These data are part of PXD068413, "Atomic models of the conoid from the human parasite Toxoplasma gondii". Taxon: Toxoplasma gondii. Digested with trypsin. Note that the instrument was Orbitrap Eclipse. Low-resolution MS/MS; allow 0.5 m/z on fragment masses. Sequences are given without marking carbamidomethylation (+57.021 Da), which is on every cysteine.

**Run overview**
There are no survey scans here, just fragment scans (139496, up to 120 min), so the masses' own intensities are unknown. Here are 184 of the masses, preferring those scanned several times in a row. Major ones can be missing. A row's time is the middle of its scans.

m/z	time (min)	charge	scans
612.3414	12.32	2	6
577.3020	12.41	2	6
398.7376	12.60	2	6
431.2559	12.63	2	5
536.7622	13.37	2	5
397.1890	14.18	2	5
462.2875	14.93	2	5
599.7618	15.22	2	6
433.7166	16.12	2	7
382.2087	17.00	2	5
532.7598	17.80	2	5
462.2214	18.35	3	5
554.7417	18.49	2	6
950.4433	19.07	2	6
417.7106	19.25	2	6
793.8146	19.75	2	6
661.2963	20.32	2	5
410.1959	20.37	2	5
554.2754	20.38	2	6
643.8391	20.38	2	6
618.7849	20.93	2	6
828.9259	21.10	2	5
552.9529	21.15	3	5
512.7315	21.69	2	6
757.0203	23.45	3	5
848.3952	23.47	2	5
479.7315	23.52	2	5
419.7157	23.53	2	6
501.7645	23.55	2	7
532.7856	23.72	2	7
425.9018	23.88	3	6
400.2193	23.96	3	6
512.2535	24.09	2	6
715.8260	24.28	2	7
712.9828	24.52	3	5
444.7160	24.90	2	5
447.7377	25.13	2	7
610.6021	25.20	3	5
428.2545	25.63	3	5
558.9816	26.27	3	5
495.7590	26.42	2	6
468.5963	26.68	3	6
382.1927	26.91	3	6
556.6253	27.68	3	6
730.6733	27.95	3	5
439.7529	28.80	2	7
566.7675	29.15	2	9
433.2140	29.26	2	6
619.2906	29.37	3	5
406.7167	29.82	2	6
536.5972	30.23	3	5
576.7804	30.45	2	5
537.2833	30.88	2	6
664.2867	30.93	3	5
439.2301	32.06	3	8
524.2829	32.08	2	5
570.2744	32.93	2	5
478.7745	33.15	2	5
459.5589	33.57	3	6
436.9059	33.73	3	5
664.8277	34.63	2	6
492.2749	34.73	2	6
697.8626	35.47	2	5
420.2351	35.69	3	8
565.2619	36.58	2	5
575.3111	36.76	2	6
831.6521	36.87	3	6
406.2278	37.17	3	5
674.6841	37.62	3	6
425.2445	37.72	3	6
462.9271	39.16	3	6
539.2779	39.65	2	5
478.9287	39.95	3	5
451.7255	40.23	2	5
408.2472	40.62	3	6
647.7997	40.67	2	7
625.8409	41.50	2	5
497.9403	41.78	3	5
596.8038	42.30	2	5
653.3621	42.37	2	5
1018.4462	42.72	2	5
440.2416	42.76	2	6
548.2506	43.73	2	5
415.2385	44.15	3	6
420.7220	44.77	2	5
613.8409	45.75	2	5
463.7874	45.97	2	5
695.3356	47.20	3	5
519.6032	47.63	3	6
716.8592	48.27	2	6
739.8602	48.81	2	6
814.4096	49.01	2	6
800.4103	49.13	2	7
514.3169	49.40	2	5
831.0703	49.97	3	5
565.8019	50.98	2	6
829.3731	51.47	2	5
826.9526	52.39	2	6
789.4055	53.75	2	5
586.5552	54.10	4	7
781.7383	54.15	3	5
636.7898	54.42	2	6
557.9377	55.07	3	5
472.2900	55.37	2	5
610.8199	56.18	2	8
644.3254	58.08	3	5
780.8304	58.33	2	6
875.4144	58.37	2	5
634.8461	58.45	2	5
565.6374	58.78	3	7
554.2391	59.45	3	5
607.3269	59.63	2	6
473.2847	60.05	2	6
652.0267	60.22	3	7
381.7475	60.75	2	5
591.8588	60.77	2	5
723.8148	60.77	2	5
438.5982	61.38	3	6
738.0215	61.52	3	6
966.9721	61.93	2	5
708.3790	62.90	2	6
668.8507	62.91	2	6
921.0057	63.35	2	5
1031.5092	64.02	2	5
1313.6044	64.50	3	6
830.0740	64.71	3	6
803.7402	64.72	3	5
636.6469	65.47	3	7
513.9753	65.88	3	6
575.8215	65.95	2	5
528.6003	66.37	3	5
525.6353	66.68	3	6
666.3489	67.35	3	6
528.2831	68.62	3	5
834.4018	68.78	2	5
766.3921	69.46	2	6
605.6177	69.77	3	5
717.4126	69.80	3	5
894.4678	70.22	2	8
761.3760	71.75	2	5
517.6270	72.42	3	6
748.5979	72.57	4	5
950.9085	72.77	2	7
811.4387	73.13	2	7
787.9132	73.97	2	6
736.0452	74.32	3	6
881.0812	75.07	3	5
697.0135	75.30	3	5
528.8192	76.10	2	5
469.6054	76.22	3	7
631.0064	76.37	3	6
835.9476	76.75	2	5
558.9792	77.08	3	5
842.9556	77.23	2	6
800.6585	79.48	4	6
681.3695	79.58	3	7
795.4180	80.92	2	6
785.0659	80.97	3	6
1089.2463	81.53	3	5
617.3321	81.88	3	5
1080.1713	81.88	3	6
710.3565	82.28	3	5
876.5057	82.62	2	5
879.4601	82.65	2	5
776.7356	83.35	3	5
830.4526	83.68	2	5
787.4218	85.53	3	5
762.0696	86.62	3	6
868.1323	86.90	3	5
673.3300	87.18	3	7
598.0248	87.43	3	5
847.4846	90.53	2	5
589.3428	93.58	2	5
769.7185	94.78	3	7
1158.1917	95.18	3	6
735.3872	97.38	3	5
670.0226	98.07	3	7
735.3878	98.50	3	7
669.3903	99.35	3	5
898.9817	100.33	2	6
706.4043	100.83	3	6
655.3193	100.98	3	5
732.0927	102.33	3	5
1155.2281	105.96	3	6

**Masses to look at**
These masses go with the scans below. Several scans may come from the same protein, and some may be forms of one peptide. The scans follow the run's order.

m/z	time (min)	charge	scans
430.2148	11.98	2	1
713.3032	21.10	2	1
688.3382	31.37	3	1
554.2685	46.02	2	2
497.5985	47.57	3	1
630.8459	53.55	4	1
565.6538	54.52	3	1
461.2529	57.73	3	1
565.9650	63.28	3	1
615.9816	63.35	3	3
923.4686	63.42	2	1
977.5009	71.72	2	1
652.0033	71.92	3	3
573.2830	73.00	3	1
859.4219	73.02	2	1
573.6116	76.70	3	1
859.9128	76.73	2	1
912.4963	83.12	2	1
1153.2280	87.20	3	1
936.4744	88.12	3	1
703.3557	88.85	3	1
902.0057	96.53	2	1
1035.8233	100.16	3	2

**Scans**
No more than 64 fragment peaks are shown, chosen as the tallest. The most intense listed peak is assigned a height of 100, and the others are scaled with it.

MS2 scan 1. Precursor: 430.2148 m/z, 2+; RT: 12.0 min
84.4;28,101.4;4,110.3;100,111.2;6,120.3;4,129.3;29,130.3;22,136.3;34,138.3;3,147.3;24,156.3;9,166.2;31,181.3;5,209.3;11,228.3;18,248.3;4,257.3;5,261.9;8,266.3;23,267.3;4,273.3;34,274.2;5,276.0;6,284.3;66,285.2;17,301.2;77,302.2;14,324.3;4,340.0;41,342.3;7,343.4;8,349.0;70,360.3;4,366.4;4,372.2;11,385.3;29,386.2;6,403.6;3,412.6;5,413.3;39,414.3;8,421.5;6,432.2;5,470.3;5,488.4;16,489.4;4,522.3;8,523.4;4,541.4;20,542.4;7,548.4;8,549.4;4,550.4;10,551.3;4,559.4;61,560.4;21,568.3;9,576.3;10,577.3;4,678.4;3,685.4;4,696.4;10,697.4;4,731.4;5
Identified fragments:
  147.3 y1
  284.3 y2
  488.4 y4
  559.4 y5
  696.4 y6
  349.0 y6(2+)
  301.2 b2
  372.2 b3
  576.3 b5
  266.3 y2-H2O
  413.3 y3-H2O
  470.3 y4-H2O
  541.4 y5-H2O
  678.4 y6-H2O
  273.3 a2
  548.4 a5
  685.4 a6
  110.3 Imm-H
  120.3 Imm-F
  489.4 y4 iso1
  560.4 y5 iso1
  577.3 b5 iso1
  697.4 y6 iso1
Candidate: YHAGFHK, 0.95

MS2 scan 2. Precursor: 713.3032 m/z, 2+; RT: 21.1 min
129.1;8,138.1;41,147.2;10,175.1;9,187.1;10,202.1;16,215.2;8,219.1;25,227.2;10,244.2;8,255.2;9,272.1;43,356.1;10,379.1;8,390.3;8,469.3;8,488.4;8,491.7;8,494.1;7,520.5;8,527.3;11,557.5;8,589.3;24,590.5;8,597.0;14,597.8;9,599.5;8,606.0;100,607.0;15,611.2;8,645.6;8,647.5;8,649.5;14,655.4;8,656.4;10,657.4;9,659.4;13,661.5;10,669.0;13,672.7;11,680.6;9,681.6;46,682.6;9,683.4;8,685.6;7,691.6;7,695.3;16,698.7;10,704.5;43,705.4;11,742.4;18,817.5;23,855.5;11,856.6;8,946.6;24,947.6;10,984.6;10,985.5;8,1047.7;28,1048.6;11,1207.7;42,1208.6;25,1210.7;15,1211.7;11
Identified fragments:
  175.1 y1
  272.1 y2
  488.4 y4
  589.3 y5
  817.5 y7
  946.6 y8
  1047.7 y9
  1207.7 y10
  219.1 b2
  379.1 b3
  669.0 y11-H2O(2+)
  947.6 y8 iso1
  1048.6 y9 iso1
  1208.6 y10 iso1
Candidate: AM(ox)CTELDTSEPR, 0.99

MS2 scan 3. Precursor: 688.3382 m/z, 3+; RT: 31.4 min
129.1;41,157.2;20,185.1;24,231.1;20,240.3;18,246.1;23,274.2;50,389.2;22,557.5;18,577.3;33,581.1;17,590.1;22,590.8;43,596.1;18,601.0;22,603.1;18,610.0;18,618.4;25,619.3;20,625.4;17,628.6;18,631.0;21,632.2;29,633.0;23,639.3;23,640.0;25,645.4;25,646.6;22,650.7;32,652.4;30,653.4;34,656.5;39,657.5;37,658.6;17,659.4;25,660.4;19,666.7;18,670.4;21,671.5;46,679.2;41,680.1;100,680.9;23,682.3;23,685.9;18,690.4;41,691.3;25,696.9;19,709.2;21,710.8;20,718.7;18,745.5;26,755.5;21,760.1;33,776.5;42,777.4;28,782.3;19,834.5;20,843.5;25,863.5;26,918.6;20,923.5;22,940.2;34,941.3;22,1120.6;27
Identified fragments:
  240.3 y5(2+)
  679.2 y7
  776.5 y8
  863.5 y9
  680.1 y14(2+)
  940.2 y19(2+)
  185.1 b2
  601.0 b12(2+)
  129.1 y1-H2O
  157.2 a2
Candidate: SPASQPHPVDALSPEAASSSK, 0.45

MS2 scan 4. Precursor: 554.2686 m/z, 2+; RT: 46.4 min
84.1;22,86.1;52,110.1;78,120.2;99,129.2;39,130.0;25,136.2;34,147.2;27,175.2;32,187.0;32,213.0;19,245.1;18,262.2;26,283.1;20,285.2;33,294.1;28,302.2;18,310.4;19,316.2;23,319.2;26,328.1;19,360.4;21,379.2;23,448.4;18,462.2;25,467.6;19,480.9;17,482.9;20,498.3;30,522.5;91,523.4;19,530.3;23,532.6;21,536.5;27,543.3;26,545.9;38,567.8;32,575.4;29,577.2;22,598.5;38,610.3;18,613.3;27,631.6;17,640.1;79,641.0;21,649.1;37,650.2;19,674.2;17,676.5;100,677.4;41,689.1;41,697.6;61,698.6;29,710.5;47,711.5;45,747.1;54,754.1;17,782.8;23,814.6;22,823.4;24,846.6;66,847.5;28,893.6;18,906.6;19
Identified fragments: -
Candidate: no reliable match

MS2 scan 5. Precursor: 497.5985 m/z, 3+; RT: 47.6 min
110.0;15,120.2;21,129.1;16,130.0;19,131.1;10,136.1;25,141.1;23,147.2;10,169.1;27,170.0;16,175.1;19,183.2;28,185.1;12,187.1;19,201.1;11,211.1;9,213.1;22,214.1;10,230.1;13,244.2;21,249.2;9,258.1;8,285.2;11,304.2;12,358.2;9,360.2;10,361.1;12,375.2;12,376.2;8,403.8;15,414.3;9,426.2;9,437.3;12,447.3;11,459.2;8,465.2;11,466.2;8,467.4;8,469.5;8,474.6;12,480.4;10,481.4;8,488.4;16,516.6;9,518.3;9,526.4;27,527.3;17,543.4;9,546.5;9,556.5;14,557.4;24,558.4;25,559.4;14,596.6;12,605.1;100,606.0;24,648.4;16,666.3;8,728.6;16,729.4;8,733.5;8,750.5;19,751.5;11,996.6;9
Identified fragments:
  147.2 y1
  244.2 y2
  526.4 y5
  750.5 y7
  996.6 y9
  556.5 y10(2+)
  605.1 y11(2+)
  169.1 b2
  414.3 b8(2+)
  733.5 y7-NH3
  141.1 a2
  110.0 Imm-H
  120.2 Imm-F
  751.5 y7 iso1
Candidate: APLPDFVSHPNAPK at M+1, 0.90

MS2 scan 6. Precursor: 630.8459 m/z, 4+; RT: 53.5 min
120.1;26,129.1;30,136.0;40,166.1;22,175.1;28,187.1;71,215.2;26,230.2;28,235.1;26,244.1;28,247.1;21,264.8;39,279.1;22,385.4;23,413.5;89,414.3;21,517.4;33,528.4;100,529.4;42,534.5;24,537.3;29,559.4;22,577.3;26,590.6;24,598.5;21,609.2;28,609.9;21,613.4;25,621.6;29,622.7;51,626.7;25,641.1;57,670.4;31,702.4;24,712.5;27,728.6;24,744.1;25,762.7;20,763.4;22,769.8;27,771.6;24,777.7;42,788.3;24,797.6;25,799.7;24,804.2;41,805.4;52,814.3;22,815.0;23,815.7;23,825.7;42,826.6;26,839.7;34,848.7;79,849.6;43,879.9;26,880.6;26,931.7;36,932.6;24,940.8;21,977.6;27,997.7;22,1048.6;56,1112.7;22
Identified fragments:
  175.1 y1
  528.4 y4
  264.8 y4(2+)
  728.6 y6
  825.7 y7
  413.5 y7(2+)
  641.1 y12(2+)
  762.7 y14(2+)
  537.3 b5
  797.6 b7
  1112.7 b10
  769.8 b14(2+)
  848.7 b16(2+)
  940.8 b18(2+)
  839.7 b16-H2O(2+)
  931.7 b18-H2O(2+)
  626.7 parent-H2O(4+)
  120.1 Imm-F
  529.4 y4 iso1
  826.6 y7 iso1
Candidate: RPPGELFSLDKPEASAPSLPQKR, 0.95

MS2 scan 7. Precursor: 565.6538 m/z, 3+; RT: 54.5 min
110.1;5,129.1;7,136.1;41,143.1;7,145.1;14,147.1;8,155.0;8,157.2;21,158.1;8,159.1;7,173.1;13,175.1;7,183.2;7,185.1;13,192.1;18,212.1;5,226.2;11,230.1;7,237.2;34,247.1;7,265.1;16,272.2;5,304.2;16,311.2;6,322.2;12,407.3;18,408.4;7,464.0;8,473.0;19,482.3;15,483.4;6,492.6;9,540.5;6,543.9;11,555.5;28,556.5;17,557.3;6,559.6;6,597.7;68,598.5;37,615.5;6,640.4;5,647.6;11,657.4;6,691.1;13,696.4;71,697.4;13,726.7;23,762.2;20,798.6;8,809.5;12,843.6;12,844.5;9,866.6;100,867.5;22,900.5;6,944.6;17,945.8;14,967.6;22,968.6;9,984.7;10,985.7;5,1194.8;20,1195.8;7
Identified fragments:
  175.1 y1
  555.5 y5
  798.6 y7
  984.7 y9
  1194.8 y11
  597.7 y11(2+)
  647.6 y12(2+)
  691.1 y13(2+)
  726.7 y14(2+)
  762.2 y15(2+)
  173.1 b2
  157.2 y1-H2O
  967.6 y9-NH3
  540.5 y10-H2O(2+)
  155.0 b2-H2O
  226.2 b3-H2O
  145.1 a2
  968.6 y9-NH3 iso1
  985.7 y9 iso1
  1195.8 y11 iso1
Candidate: ATAASVPIGEKDPLLGR, 0.99

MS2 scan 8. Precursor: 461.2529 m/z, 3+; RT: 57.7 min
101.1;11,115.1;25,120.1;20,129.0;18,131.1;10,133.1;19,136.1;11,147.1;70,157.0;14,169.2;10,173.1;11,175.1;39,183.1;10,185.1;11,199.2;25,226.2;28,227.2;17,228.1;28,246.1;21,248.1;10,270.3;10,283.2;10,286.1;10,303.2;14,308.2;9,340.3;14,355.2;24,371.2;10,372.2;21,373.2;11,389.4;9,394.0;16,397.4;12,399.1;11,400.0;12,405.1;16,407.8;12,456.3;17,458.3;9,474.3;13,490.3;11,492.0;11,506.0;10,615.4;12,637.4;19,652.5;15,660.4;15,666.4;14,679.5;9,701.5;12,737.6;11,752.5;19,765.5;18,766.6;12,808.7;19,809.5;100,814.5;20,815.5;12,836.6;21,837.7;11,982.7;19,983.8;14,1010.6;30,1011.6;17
Identified fragments:
  147.1 y2
  372.2 y4
  175.1 b2
  246.1 b3
  701.5 b7
  814.5 b8
  407.8 b8(2+)
  456.3 b9(2+)
  1010.6 b10
  506.0 b10(2+)
  355.2 y4-NH3
  228.1 b3-H2O
  815.5 b8 iso1
  1011.6 b10 iso1
Candidate: SSALADRLPVPQGA, 0.99

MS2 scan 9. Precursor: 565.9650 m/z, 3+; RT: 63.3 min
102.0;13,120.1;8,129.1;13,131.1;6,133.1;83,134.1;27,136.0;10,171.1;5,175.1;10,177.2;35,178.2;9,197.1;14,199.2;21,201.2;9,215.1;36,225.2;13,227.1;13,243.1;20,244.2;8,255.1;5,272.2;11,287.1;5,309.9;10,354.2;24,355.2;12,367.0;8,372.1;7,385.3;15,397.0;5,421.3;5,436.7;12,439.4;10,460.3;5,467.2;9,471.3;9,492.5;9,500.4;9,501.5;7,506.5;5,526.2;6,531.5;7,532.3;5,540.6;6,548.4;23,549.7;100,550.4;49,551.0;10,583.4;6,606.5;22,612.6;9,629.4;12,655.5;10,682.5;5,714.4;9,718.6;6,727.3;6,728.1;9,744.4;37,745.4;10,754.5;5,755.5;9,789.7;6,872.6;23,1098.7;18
Identified fragments: -
Candidate: no reliable match

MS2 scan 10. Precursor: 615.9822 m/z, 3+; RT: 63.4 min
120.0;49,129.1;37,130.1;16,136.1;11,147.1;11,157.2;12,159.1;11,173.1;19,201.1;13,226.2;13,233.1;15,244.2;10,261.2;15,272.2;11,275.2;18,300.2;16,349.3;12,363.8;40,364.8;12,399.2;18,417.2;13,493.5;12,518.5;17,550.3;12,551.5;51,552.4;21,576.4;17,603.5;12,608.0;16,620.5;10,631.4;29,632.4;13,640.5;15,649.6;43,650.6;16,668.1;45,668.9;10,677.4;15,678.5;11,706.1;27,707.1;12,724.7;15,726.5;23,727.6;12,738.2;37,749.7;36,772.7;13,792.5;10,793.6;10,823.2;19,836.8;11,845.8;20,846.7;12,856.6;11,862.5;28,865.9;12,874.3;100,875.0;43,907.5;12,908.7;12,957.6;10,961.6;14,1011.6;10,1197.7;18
Identified fragments:
  147.1 y1
  275.2 y2
  576.4 y4
  677.4 y5
  300.2 y7(3+)
  1011.6 y8
  1197.7 y9
  668.1 y10(2+)
  724.7 y11(2+)
  845.8 y13(2+)
  874.3 y14(2+)
  157.2 b2
  399.2 b4
  649.6 b6
  631.4 b6-H2O
  129.1 a2 or y1-H2O
  136.1 Imm-Y
  159.1 Imm-W
  632.4 b6-H2O iso1
  650.6 b6 iso1
Candidate: VGELLHWNGYTWDKK, 0.99

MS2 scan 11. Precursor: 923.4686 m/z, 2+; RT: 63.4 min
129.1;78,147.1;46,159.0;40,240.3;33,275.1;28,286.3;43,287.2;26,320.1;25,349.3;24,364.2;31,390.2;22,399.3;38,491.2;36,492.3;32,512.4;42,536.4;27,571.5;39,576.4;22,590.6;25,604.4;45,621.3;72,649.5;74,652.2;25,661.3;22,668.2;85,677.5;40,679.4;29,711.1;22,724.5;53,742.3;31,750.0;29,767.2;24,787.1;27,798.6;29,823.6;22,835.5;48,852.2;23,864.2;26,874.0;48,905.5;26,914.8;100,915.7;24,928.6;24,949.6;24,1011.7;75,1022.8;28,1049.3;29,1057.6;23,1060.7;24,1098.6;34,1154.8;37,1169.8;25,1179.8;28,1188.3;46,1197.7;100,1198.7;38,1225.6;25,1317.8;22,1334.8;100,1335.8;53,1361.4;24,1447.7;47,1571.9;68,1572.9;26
Same neutral mass as scan 10, in a different charge state and at about the same time. Shared peaks include scan 10's y1, y4, y5, y8, y9, y10(2+), y11(2+) and y14(2+).
Identified fragments:
  147.1 y1
  576.4 y4
  677.5 y5
  1011.7 y8
  1197.7 y9
  1334.8 y10
  668.2 y10(2+)
  1447.7 y11
  724.5 y11(2+)
  874.0 y14(2+)
  286.3 b3
  399.3 b4
  512.4 b5
  649.5 b6
  835.5 b7
  949.6 b8
  1169.8 b10
  1571.9 b13
  1317.8 y10-NH3
  129.1 a2 or y1-H2O
  914.8 parent-H2O(2+)
  159.0 Imm-W
  1198.7 y9 iso1
  1335.8 y10 iso1
  1572.9 b13 iso1
Candidate: VGELLHWNGYTWDKK, 0.99

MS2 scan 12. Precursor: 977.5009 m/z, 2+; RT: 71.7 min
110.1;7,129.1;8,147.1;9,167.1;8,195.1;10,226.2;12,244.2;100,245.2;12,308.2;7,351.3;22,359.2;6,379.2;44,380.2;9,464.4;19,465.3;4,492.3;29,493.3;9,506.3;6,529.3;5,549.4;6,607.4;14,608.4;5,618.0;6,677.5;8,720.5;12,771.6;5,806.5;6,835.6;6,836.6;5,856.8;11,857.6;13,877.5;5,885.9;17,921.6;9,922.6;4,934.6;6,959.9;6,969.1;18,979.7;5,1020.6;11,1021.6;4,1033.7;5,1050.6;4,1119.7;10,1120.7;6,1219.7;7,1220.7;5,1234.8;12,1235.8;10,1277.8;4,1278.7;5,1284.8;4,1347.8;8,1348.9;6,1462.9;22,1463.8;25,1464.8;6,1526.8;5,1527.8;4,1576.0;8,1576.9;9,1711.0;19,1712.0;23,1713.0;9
Identified fragments:
  147.1 y1
  244.2 y2
  359.2 y3
  506.3 y4
  607.4 y5
  720.5 y6
  835.6 y7
  934.6 y8
  1033.7 y9
  1277.8 y11
  1462.9 y13
  1576.0 y14
  885.9 y16(2+)
  379.2 b4
  492.3 b5
  549.4 b6
  677.5 b7
  806.5 b8
  921.6 b9
  1020.6 b10
  1119.7 b11
  1234.8 b12
  618.0 b12(2+)
  1347.8 b13
  1711.0 b16
  129.1 y1-H2O
  226.2 y2-H2O
  167.1 b2-H2O
  351.3 a4
  464.4 a5
  110.1 Imm-H
  380.2 b4 iso1
  493.3 b5 iso1
  608.4 y5 iso1
  922.6 b9 iso1
  1021.6 b10 iso1
  1120.7 b11 iso1
  1235.8 b12 iso1
  1348.9 b13 iso1
  1463.8 y13 iso1
  1576.9 y14 iso1
  1712.0 b16 iso1
Candidate: AIGHIGQEDVVDITFDPK, 0.99

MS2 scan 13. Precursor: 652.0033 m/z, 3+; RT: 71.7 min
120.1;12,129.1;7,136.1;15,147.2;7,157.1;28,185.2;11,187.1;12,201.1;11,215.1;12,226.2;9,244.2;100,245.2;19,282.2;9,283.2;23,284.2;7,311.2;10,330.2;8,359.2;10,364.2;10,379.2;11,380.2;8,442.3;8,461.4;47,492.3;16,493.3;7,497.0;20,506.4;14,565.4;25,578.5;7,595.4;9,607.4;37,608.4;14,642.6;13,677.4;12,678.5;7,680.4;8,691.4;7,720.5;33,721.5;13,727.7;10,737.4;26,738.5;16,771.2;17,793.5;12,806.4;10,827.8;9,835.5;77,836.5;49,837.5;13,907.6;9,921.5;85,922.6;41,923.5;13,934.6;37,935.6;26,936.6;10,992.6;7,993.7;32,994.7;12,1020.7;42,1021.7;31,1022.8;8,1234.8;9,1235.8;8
The same neutral mass as scan 12, at another charge and at about the same time. Shared peaks include scan 12's y1, y2, y3, y4, y5, y6, y7 and y8.
Identified fragments:
  147.2 y1
  244.2 y2
  359.2 y3
  506.4 y4
  607.4 y5
  720.5 y6
  835.5 y7
  934.6 y8
  185.2 b2
  379.2 b4
  492.3 b5
  677.4 b7
  806.4 b8
  921.5 b9
  461.4 b9(2+)
  1020.7 b10
  1234.8 b12
  129.1 y1-H2O
  226.2 y2-H2O
  992.6 a10
  120.1 Imm-F
  493.3 b5 iso1
  608.4 y5 iso1
  678.5 b7 iso1
  721.5 y6 iso1
  836.5 y7 iso1
  922.6 b9 iso1
  935.6 y8 iso1
  1021.7 b10 iso1
  1235.8 b12 iso1
Candidate: AIGHIGQEDVVDITFDPK, 0.99

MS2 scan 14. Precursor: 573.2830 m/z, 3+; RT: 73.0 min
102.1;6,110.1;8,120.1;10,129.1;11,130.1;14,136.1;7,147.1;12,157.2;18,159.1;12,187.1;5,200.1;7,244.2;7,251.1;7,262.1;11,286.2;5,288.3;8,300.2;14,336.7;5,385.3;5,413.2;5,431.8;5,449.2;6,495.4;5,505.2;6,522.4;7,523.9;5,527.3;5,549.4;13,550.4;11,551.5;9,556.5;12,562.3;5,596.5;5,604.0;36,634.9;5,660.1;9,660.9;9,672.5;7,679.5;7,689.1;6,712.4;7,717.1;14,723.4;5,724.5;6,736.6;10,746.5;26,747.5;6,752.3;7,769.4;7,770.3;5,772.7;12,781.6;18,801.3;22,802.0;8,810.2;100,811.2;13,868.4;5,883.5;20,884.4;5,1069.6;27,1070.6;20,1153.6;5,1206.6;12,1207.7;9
Against scan 11, the neutral mass is about 128.10 Da lighter. The peaks in common include that scan's b3 and y1. Shifted by that mass, divided by the ion's charge: scan 11's y5 to 549.4 (y4 here), y8 to 883.5 (y7 here), y9 to 1069.6 (y8 here), y10 to 1206.6 (y9 here), y10(2+) to 604.0 (y9(2+) here).
Identified fragments:
  147.1 y1
  262.1 y2
  549.4 y4
  712.4 y5
  769.4 y6
  385.3 y6(2+)
  883.5 y7
  1069.6 y8
  1206.6 y9
  604.0 y9(2+)
  717.1 y11(2+)
  781.6 y12(2+)
  810.2 y13(2+)
  157.2 b2
  286.2 b3
  244.2 y2-H2O
  772.7 y12-H2O(2+)
  129.1 a2 or y1-H2O
  110.1 Imm-H
  136.1 Imm-Y
  159.1 Imm-W
  884.4 y7 iso1
  1070.6 y8 iso1
  1207.7 y9 iso1
Candidate: VGELLHWNGYTWDK, 0.99

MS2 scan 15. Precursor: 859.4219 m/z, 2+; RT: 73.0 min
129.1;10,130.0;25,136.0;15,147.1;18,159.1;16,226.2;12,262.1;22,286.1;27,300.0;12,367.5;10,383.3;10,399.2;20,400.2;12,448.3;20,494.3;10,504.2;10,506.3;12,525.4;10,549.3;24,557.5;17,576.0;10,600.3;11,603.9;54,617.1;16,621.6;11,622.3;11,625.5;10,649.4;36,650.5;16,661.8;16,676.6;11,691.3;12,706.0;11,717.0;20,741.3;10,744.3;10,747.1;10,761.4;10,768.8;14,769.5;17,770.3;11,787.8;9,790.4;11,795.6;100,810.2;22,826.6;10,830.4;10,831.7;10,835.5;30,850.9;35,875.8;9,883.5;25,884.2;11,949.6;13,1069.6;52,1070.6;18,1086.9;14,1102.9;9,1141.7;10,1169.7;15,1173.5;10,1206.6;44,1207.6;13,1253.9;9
The same neutral mass as scan 14, at another charge and at about the same time. The peaks in common include scan 14's y4, y6, y7, y8, y9, y9(2+), y11(2+) and y13(2+).
Identified fragments:
  147.1 y1
  262.1 y2
  448.3 y3
  549.3 y4
  769.5 y6
  883.5 y7
  1069.6 y8
  1206.6 y9
  603.9 y9(2+)
  717.0 y11(2+)
  810.2 y13(2+)
  286.1 b3
  399.2 b4
  649.4 b6
  835.5 b7
  949.6 b8
  1169.7 b10
  494.3 b5-H2O
  129.1 a2 or y1-H2O
  136.0 Imm-Y
  159.1 Imm-W
  650.5 b6 iso1
  770.3 y6 iso1
  1070.6 y8 iso1
  1207.6 y9 iso1
Candidate: VGELLHWNGYTWDK, 0.99

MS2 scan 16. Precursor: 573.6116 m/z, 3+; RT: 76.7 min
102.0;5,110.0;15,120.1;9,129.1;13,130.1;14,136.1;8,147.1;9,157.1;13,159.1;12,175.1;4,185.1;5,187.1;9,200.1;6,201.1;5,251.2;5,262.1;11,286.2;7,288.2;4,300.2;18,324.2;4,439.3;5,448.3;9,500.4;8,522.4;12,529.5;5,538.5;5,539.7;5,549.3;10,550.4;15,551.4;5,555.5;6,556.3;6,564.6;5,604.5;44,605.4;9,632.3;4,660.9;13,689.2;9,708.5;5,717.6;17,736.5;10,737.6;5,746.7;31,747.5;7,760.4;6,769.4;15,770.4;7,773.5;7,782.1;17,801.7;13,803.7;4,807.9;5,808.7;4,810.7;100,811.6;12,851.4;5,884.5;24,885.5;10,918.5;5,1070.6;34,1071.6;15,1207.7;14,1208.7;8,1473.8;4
Against scan 15, this peptide measures about 0.98 Da heavier. Shared peaks include scan 15's b3, y1, y2, y3, y4, y6 and y13(2+).
Identified fragments:
  147.1 y1
  262.1 y2
  448.3 y3
  549.3 y4
  769.4 y6
  884.5 y7
  1070.6 y8
  1207.7 y9
  604.5 y9(2+)
  660.9 y10(2+)
  717.6 y11(2+)
  782.1 y12(2+)
  810.7 y13(2+)
  157.1 b2
  286.2 b3
  130.1 y1-NH3
  708.5 y11-H2O(2+)
  801.7 y13-H2O(2+)
  129.1 a2 or y1-H2O
  110.0 Imm-H
  136.1 Imm-Y
  159.1 Imm-W
  770.4 y6 iso1
  885.5 y7 iso1
  1071.6 y8 iso1
  1208.7 y9 iso1
Candidate: VGELLHWN(deam)GYTWDK, 0.98

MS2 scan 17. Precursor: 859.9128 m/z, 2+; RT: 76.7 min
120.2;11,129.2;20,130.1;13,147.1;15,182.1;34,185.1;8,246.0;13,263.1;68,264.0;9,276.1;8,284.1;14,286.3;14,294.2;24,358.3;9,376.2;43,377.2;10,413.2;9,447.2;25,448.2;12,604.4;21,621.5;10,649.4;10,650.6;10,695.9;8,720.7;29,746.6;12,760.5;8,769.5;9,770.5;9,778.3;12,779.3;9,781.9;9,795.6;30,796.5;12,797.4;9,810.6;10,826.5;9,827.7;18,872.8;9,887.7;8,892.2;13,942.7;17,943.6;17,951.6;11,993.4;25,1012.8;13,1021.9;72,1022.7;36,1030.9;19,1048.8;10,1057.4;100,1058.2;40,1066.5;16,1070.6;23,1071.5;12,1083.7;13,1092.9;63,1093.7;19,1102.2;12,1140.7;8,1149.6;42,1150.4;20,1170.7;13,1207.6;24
The same neutral mass as scan 16, in a different charge state and at about the same time. The peaks in common include scan 16's b3, y1, y6, y8, y9, y9(2+), y12(2+) and y13(2+).
Identified fragments:
  147.1 y1
  769.5 y6
  1070.6 y8
  1207.6 y9
  604.4 y9(2+)
  781.9 y12(2+)
  810.6 y13(2+)
  286.3 b3
  649.4 b6
  1170.7 b10
  621.5 a6
  129.2 a2 or y1-H2O
  1071.5 y8 iso1
Candidate: VGELLHWN(deam)GYTWDK, 0.80

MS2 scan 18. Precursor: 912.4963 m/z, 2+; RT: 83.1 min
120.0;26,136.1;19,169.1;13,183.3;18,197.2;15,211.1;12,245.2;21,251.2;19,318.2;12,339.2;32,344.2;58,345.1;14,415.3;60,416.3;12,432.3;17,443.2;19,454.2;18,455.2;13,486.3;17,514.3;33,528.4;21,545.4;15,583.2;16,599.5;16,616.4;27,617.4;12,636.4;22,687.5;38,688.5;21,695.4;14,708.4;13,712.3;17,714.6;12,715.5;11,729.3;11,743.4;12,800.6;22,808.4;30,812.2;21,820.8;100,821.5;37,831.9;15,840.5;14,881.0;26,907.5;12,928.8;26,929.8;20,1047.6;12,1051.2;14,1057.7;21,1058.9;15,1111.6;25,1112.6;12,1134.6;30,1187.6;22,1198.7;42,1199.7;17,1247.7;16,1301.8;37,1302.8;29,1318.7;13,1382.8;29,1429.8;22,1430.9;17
Identified fragments:
  432.3 y4
  545.4 y5
  616.4 y6
  687.5 y7
  800.6 y8
  928.8 y9
  1057.7 y10
  1301.8 y12
  1429.8 y13
  820.8 y15(2+)
  415.3 y4-NH3
  599.5 y6-NH3
  416.3 y4-NH3 iso1
  617.4 y6 iso1
  688.5 y7 iso1
  1058.9 y10 iso1
  1302.8 y12 iso1
  1430.9 y13 iso1
Candidate: LAPLQDEEQIAALSGIR, 0.99

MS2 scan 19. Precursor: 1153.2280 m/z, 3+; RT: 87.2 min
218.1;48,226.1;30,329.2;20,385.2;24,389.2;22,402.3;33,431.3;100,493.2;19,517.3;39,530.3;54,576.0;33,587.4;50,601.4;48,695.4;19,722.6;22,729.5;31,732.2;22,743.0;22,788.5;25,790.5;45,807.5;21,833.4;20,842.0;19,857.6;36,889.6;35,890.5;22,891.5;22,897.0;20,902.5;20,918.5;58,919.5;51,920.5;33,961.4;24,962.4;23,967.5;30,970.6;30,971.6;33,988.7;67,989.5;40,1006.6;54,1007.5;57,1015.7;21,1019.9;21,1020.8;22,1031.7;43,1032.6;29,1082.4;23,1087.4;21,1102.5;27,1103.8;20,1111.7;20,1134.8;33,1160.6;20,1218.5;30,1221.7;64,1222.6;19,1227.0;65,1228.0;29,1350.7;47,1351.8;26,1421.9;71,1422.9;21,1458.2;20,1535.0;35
Identified fragments:
  218.1 y2
  431.3 y4
  530.3 y5
  601.4 y6
  729.5 y7
  857.6 y8
  1020.8 y9
  1134.8 y10
  1221.7 y11
  1350.7 y12
  1421.9 y13
  1535.0 y14
  1227.0 y21(2+)
  329.2 b3
  1006.6 b9
  842.0 b14(2+)
  988.7 b9-H2O
  889.6 b15-H2O(2+) or b8-H2O
  989.5 b9-H2O iso1
  1222.6 y11 iso1
  1351.8 y12 iso1
  1422.9 y13 iso1
Candidate: QVTQFTDSVPQYQCLQLAESNYQQAVNVAK, 0.99

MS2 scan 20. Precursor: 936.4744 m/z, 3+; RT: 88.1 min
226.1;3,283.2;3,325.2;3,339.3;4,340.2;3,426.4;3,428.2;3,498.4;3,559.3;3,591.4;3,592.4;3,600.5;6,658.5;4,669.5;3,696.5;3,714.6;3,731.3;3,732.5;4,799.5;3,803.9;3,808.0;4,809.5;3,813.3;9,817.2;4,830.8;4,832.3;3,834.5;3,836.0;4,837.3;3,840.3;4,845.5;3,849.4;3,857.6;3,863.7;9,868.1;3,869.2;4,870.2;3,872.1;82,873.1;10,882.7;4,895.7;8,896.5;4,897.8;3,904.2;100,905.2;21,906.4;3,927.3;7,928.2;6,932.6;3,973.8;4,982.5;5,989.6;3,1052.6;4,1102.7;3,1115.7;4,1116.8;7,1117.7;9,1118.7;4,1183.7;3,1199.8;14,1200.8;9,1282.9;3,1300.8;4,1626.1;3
Identified fragments:
  731.3 y7
  932.6 y9
  989.6 y10
  1102.7 y11
  1199.8 y12
  600.5 y12(2+)
  1300.8 y13
  813.3 y16(2+)
  732.5 b7
  845.5 b8
  1183.7 b11
  1200.8 y12 iso1
Candidate: ELDASSELPQLPVQTPLGNSAEVAADR, 0.90

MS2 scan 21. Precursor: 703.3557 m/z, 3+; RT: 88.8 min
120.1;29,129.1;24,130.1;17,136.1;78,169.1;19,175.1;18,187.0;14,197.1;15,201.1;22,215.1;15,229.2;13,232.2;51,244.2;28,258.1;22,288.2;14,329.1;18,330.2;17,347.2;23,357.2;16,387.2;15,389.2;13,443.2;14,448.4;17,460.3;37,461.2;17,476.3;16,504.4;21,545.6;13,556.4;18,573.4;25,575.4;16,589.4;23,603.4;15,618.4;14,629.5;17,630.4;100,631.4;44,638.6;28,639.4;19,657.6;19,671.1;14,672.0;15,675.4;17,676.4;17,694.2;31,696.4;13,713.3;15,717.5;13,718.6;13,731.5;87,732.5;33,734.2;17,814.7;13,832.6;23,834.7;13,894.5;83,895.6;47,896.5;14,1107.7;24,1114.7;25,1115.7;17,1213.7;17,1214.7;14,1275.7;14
Identified fragments: -
Candidate: unknown

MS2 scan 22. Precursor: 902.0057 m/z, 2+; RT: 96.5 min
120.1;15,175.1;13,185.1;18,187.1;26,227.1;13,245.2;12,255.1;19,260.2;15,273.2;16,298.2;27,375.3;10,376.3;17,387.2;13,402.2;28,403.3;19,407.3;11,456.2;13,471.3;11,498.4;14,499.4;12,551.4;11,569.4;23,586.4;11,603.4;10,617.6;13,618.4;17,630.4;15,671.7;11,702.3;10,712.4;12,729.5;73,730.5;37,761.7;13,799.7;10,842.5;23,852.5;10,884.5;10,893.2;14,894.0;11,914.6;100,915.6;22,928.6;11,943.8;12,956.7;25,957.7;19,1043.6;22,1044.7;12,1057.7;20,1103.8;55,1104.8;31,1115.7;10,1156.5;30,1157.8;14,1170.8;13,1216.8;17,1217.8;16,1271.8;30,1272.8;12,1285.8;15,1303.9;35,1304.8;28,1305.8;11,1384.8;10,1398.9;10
Identified fragments:
  729.5 y6
  842.5 y7
  956.7 y8
  1103.8 y9
  1216.8 y10
  1303.9 y11
  387.2 b4
  1285.8 y11-H2O
  1398.9 y12-H2O
  298.2 b3-H2O
  569.4 b6-H2O
  1057.7 b10-NH3
  1384.8 b13-NH3
  893.2 parent-H2O(2+)
  120.1 Imm-F
  730.5 y6 iso1
  957.7 y8 iso1
  1104.8 y9 iso1
  1217.8 y10 iso1
  1304.8 y11 iso1
Candidate: TTLALSIFNIPTEVQR, 0.99

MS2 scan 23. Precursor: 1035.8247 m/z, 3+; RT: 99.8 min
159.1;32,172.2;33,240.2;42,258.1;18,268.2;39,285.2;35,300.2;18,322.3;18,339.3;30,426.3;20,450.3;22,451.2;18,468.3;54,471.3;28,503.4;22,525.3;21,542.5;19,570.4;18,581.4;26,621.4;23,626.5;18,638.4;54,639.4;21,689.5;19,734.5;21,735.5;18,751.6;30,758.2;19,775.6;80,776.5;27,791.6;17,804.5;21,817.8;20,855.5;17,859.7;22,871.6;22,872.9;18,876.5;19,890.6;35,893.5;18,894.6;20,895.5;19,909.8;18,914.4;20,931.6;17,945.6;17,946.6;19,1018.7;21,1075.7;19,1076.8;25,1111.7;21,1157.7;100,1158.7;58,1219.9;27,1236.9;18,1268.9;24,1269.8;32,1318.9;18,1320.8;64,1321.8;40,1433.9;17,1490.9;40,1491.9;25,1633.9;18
Identified fragments:
  503.4 y4
  689.5 y5
  945.6 y7
  1633.9 y12
  890.6 y13(2+)
  1111.7 y18(2+)
  1268.9 y21(2+)
  172.2 b2
  285.2 b3
  471.3 b4
  570.4 b5
  268.2 b3-NH3
  542.5 a5
  817.8 y6 or y12(2+)
  159.1 Imm-W
Candidate: GNLWVVNTAGEIAM(ox)WDEEEQQWDLKK, 0.90

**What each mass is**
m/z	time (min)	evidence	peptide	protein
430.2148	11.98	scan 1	YHAGFHK	Uncharacterized protein (A0A7J6K4C3)
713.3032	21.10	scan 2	AM(ox)CTELDTSEPR	Nuclear factor NF2 (S8F8B5)
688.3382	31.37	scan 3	SPASQPHPVDALSPEAASSSK (only a guess)	Elongation factor Tu GTP binding domain-containing protein (A0A7J6JXV0), if the peptide is right
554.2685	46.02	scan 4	not assigned	-
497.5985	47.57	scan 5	APLPDFVSHPNAPK at M+1	Uncharacterized protein (A0A7J6K7G2)
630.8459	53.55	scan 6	RPPGELFSLDKPEASAPSLPQKR	Nuclear factor NF2 (S8F8B5)
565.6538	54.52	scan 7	ATAASVPIGEKDPLLGR	Peptidase M16 inactive domain-containing protein (A0A7J6K1V2)
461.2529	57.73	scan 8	SSALADRLPVPQGA	Uncharacterized protein (A0A7J6K4C3)
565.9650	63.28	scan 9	not assigned	-
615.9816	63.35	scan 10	VGELLHWNGYTWDKK	Uncharacterized protein (A0A7J6K4C3)
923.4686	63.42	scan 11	VGELLHWNGYTWDKK	Uncharacterized protein (A0A7J6K4C3)
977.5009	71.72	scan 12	AIGHIGQEDVVDITFDPK	Uncharacterized protein (A0A7J6K4C3)
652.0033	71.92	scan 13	AIGHIGQEDVVDITFDPK	Uncharacterized protein (A0A7J6K4C3)
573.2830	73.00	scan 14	VGELLHWNGYTWDK	Uncharacterized protein (A0A7J6K4C3)
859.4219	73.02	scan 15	VGELLHWNGYTWDK	Uncharacterized protein (A0A7J6K4C3)
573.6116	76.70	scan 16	VGELLHWN(deam)GYTWDK	Uncharacterized protein (A0A7J6K4C3)
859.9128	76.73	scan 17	VGELLHWN(deam)GYTWDK (uncertain)	Uncharacterized protein (A0A7J6K4C3), if the peptide is right
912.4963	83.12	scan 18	LAPLQDEEQIAALSGIR	Peptidase M16 inactive domain-containing protein (A0A7J6K1V2)
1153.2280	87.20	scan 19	QVTQFTDSVPQYQCLQLAESNYQQAVNVAK	Peptidase M16 inactive domain-containing protein (A0A7J6K1V2)
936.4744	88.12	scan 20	ELDASSELPQLPVQTPLGNSAEVAADR	Nuclear factor NF2 (S8F8B5)
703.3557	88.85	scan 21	not assigned	-
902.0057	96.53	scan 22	TTLALSIFNIPTEVQR	Peptidase M16 inactive domain-containing protein (A0A7J6K1V2)
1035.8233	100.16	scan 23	GNLWVVNTAGEIAM(ox)WDEEEQQWDLKK	Uncharacterized protein (A0A7J6K4C3)

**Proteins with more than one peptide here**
- Scans 1, 8, 10, 11, 12, 13, 14, 15, 16 and 23: 6 peptides of Uncharacterized protein (TGRH88_076260, A0A7J6K4C3). These scans cover residues 285-302, 312-333, 343-368 and 443-456 of its 456 residues. Scan 17 may belong here too.
- Scans 2, 6 and 20: 3 peptides of Nuclear factor NF2 (TGME49_286790, S8F8B5). These scans cover residues 29-78 and 280-291 of its 313 residues.
- Scans 7, 18, 19 and 22: 4 peptides of Peptidase M16 inactive domain-containing protein (TGRH88_047260, A0A7J6K1V2). These scans cover residues 79-95, 112-144 and 304-333 of its 1742 residues.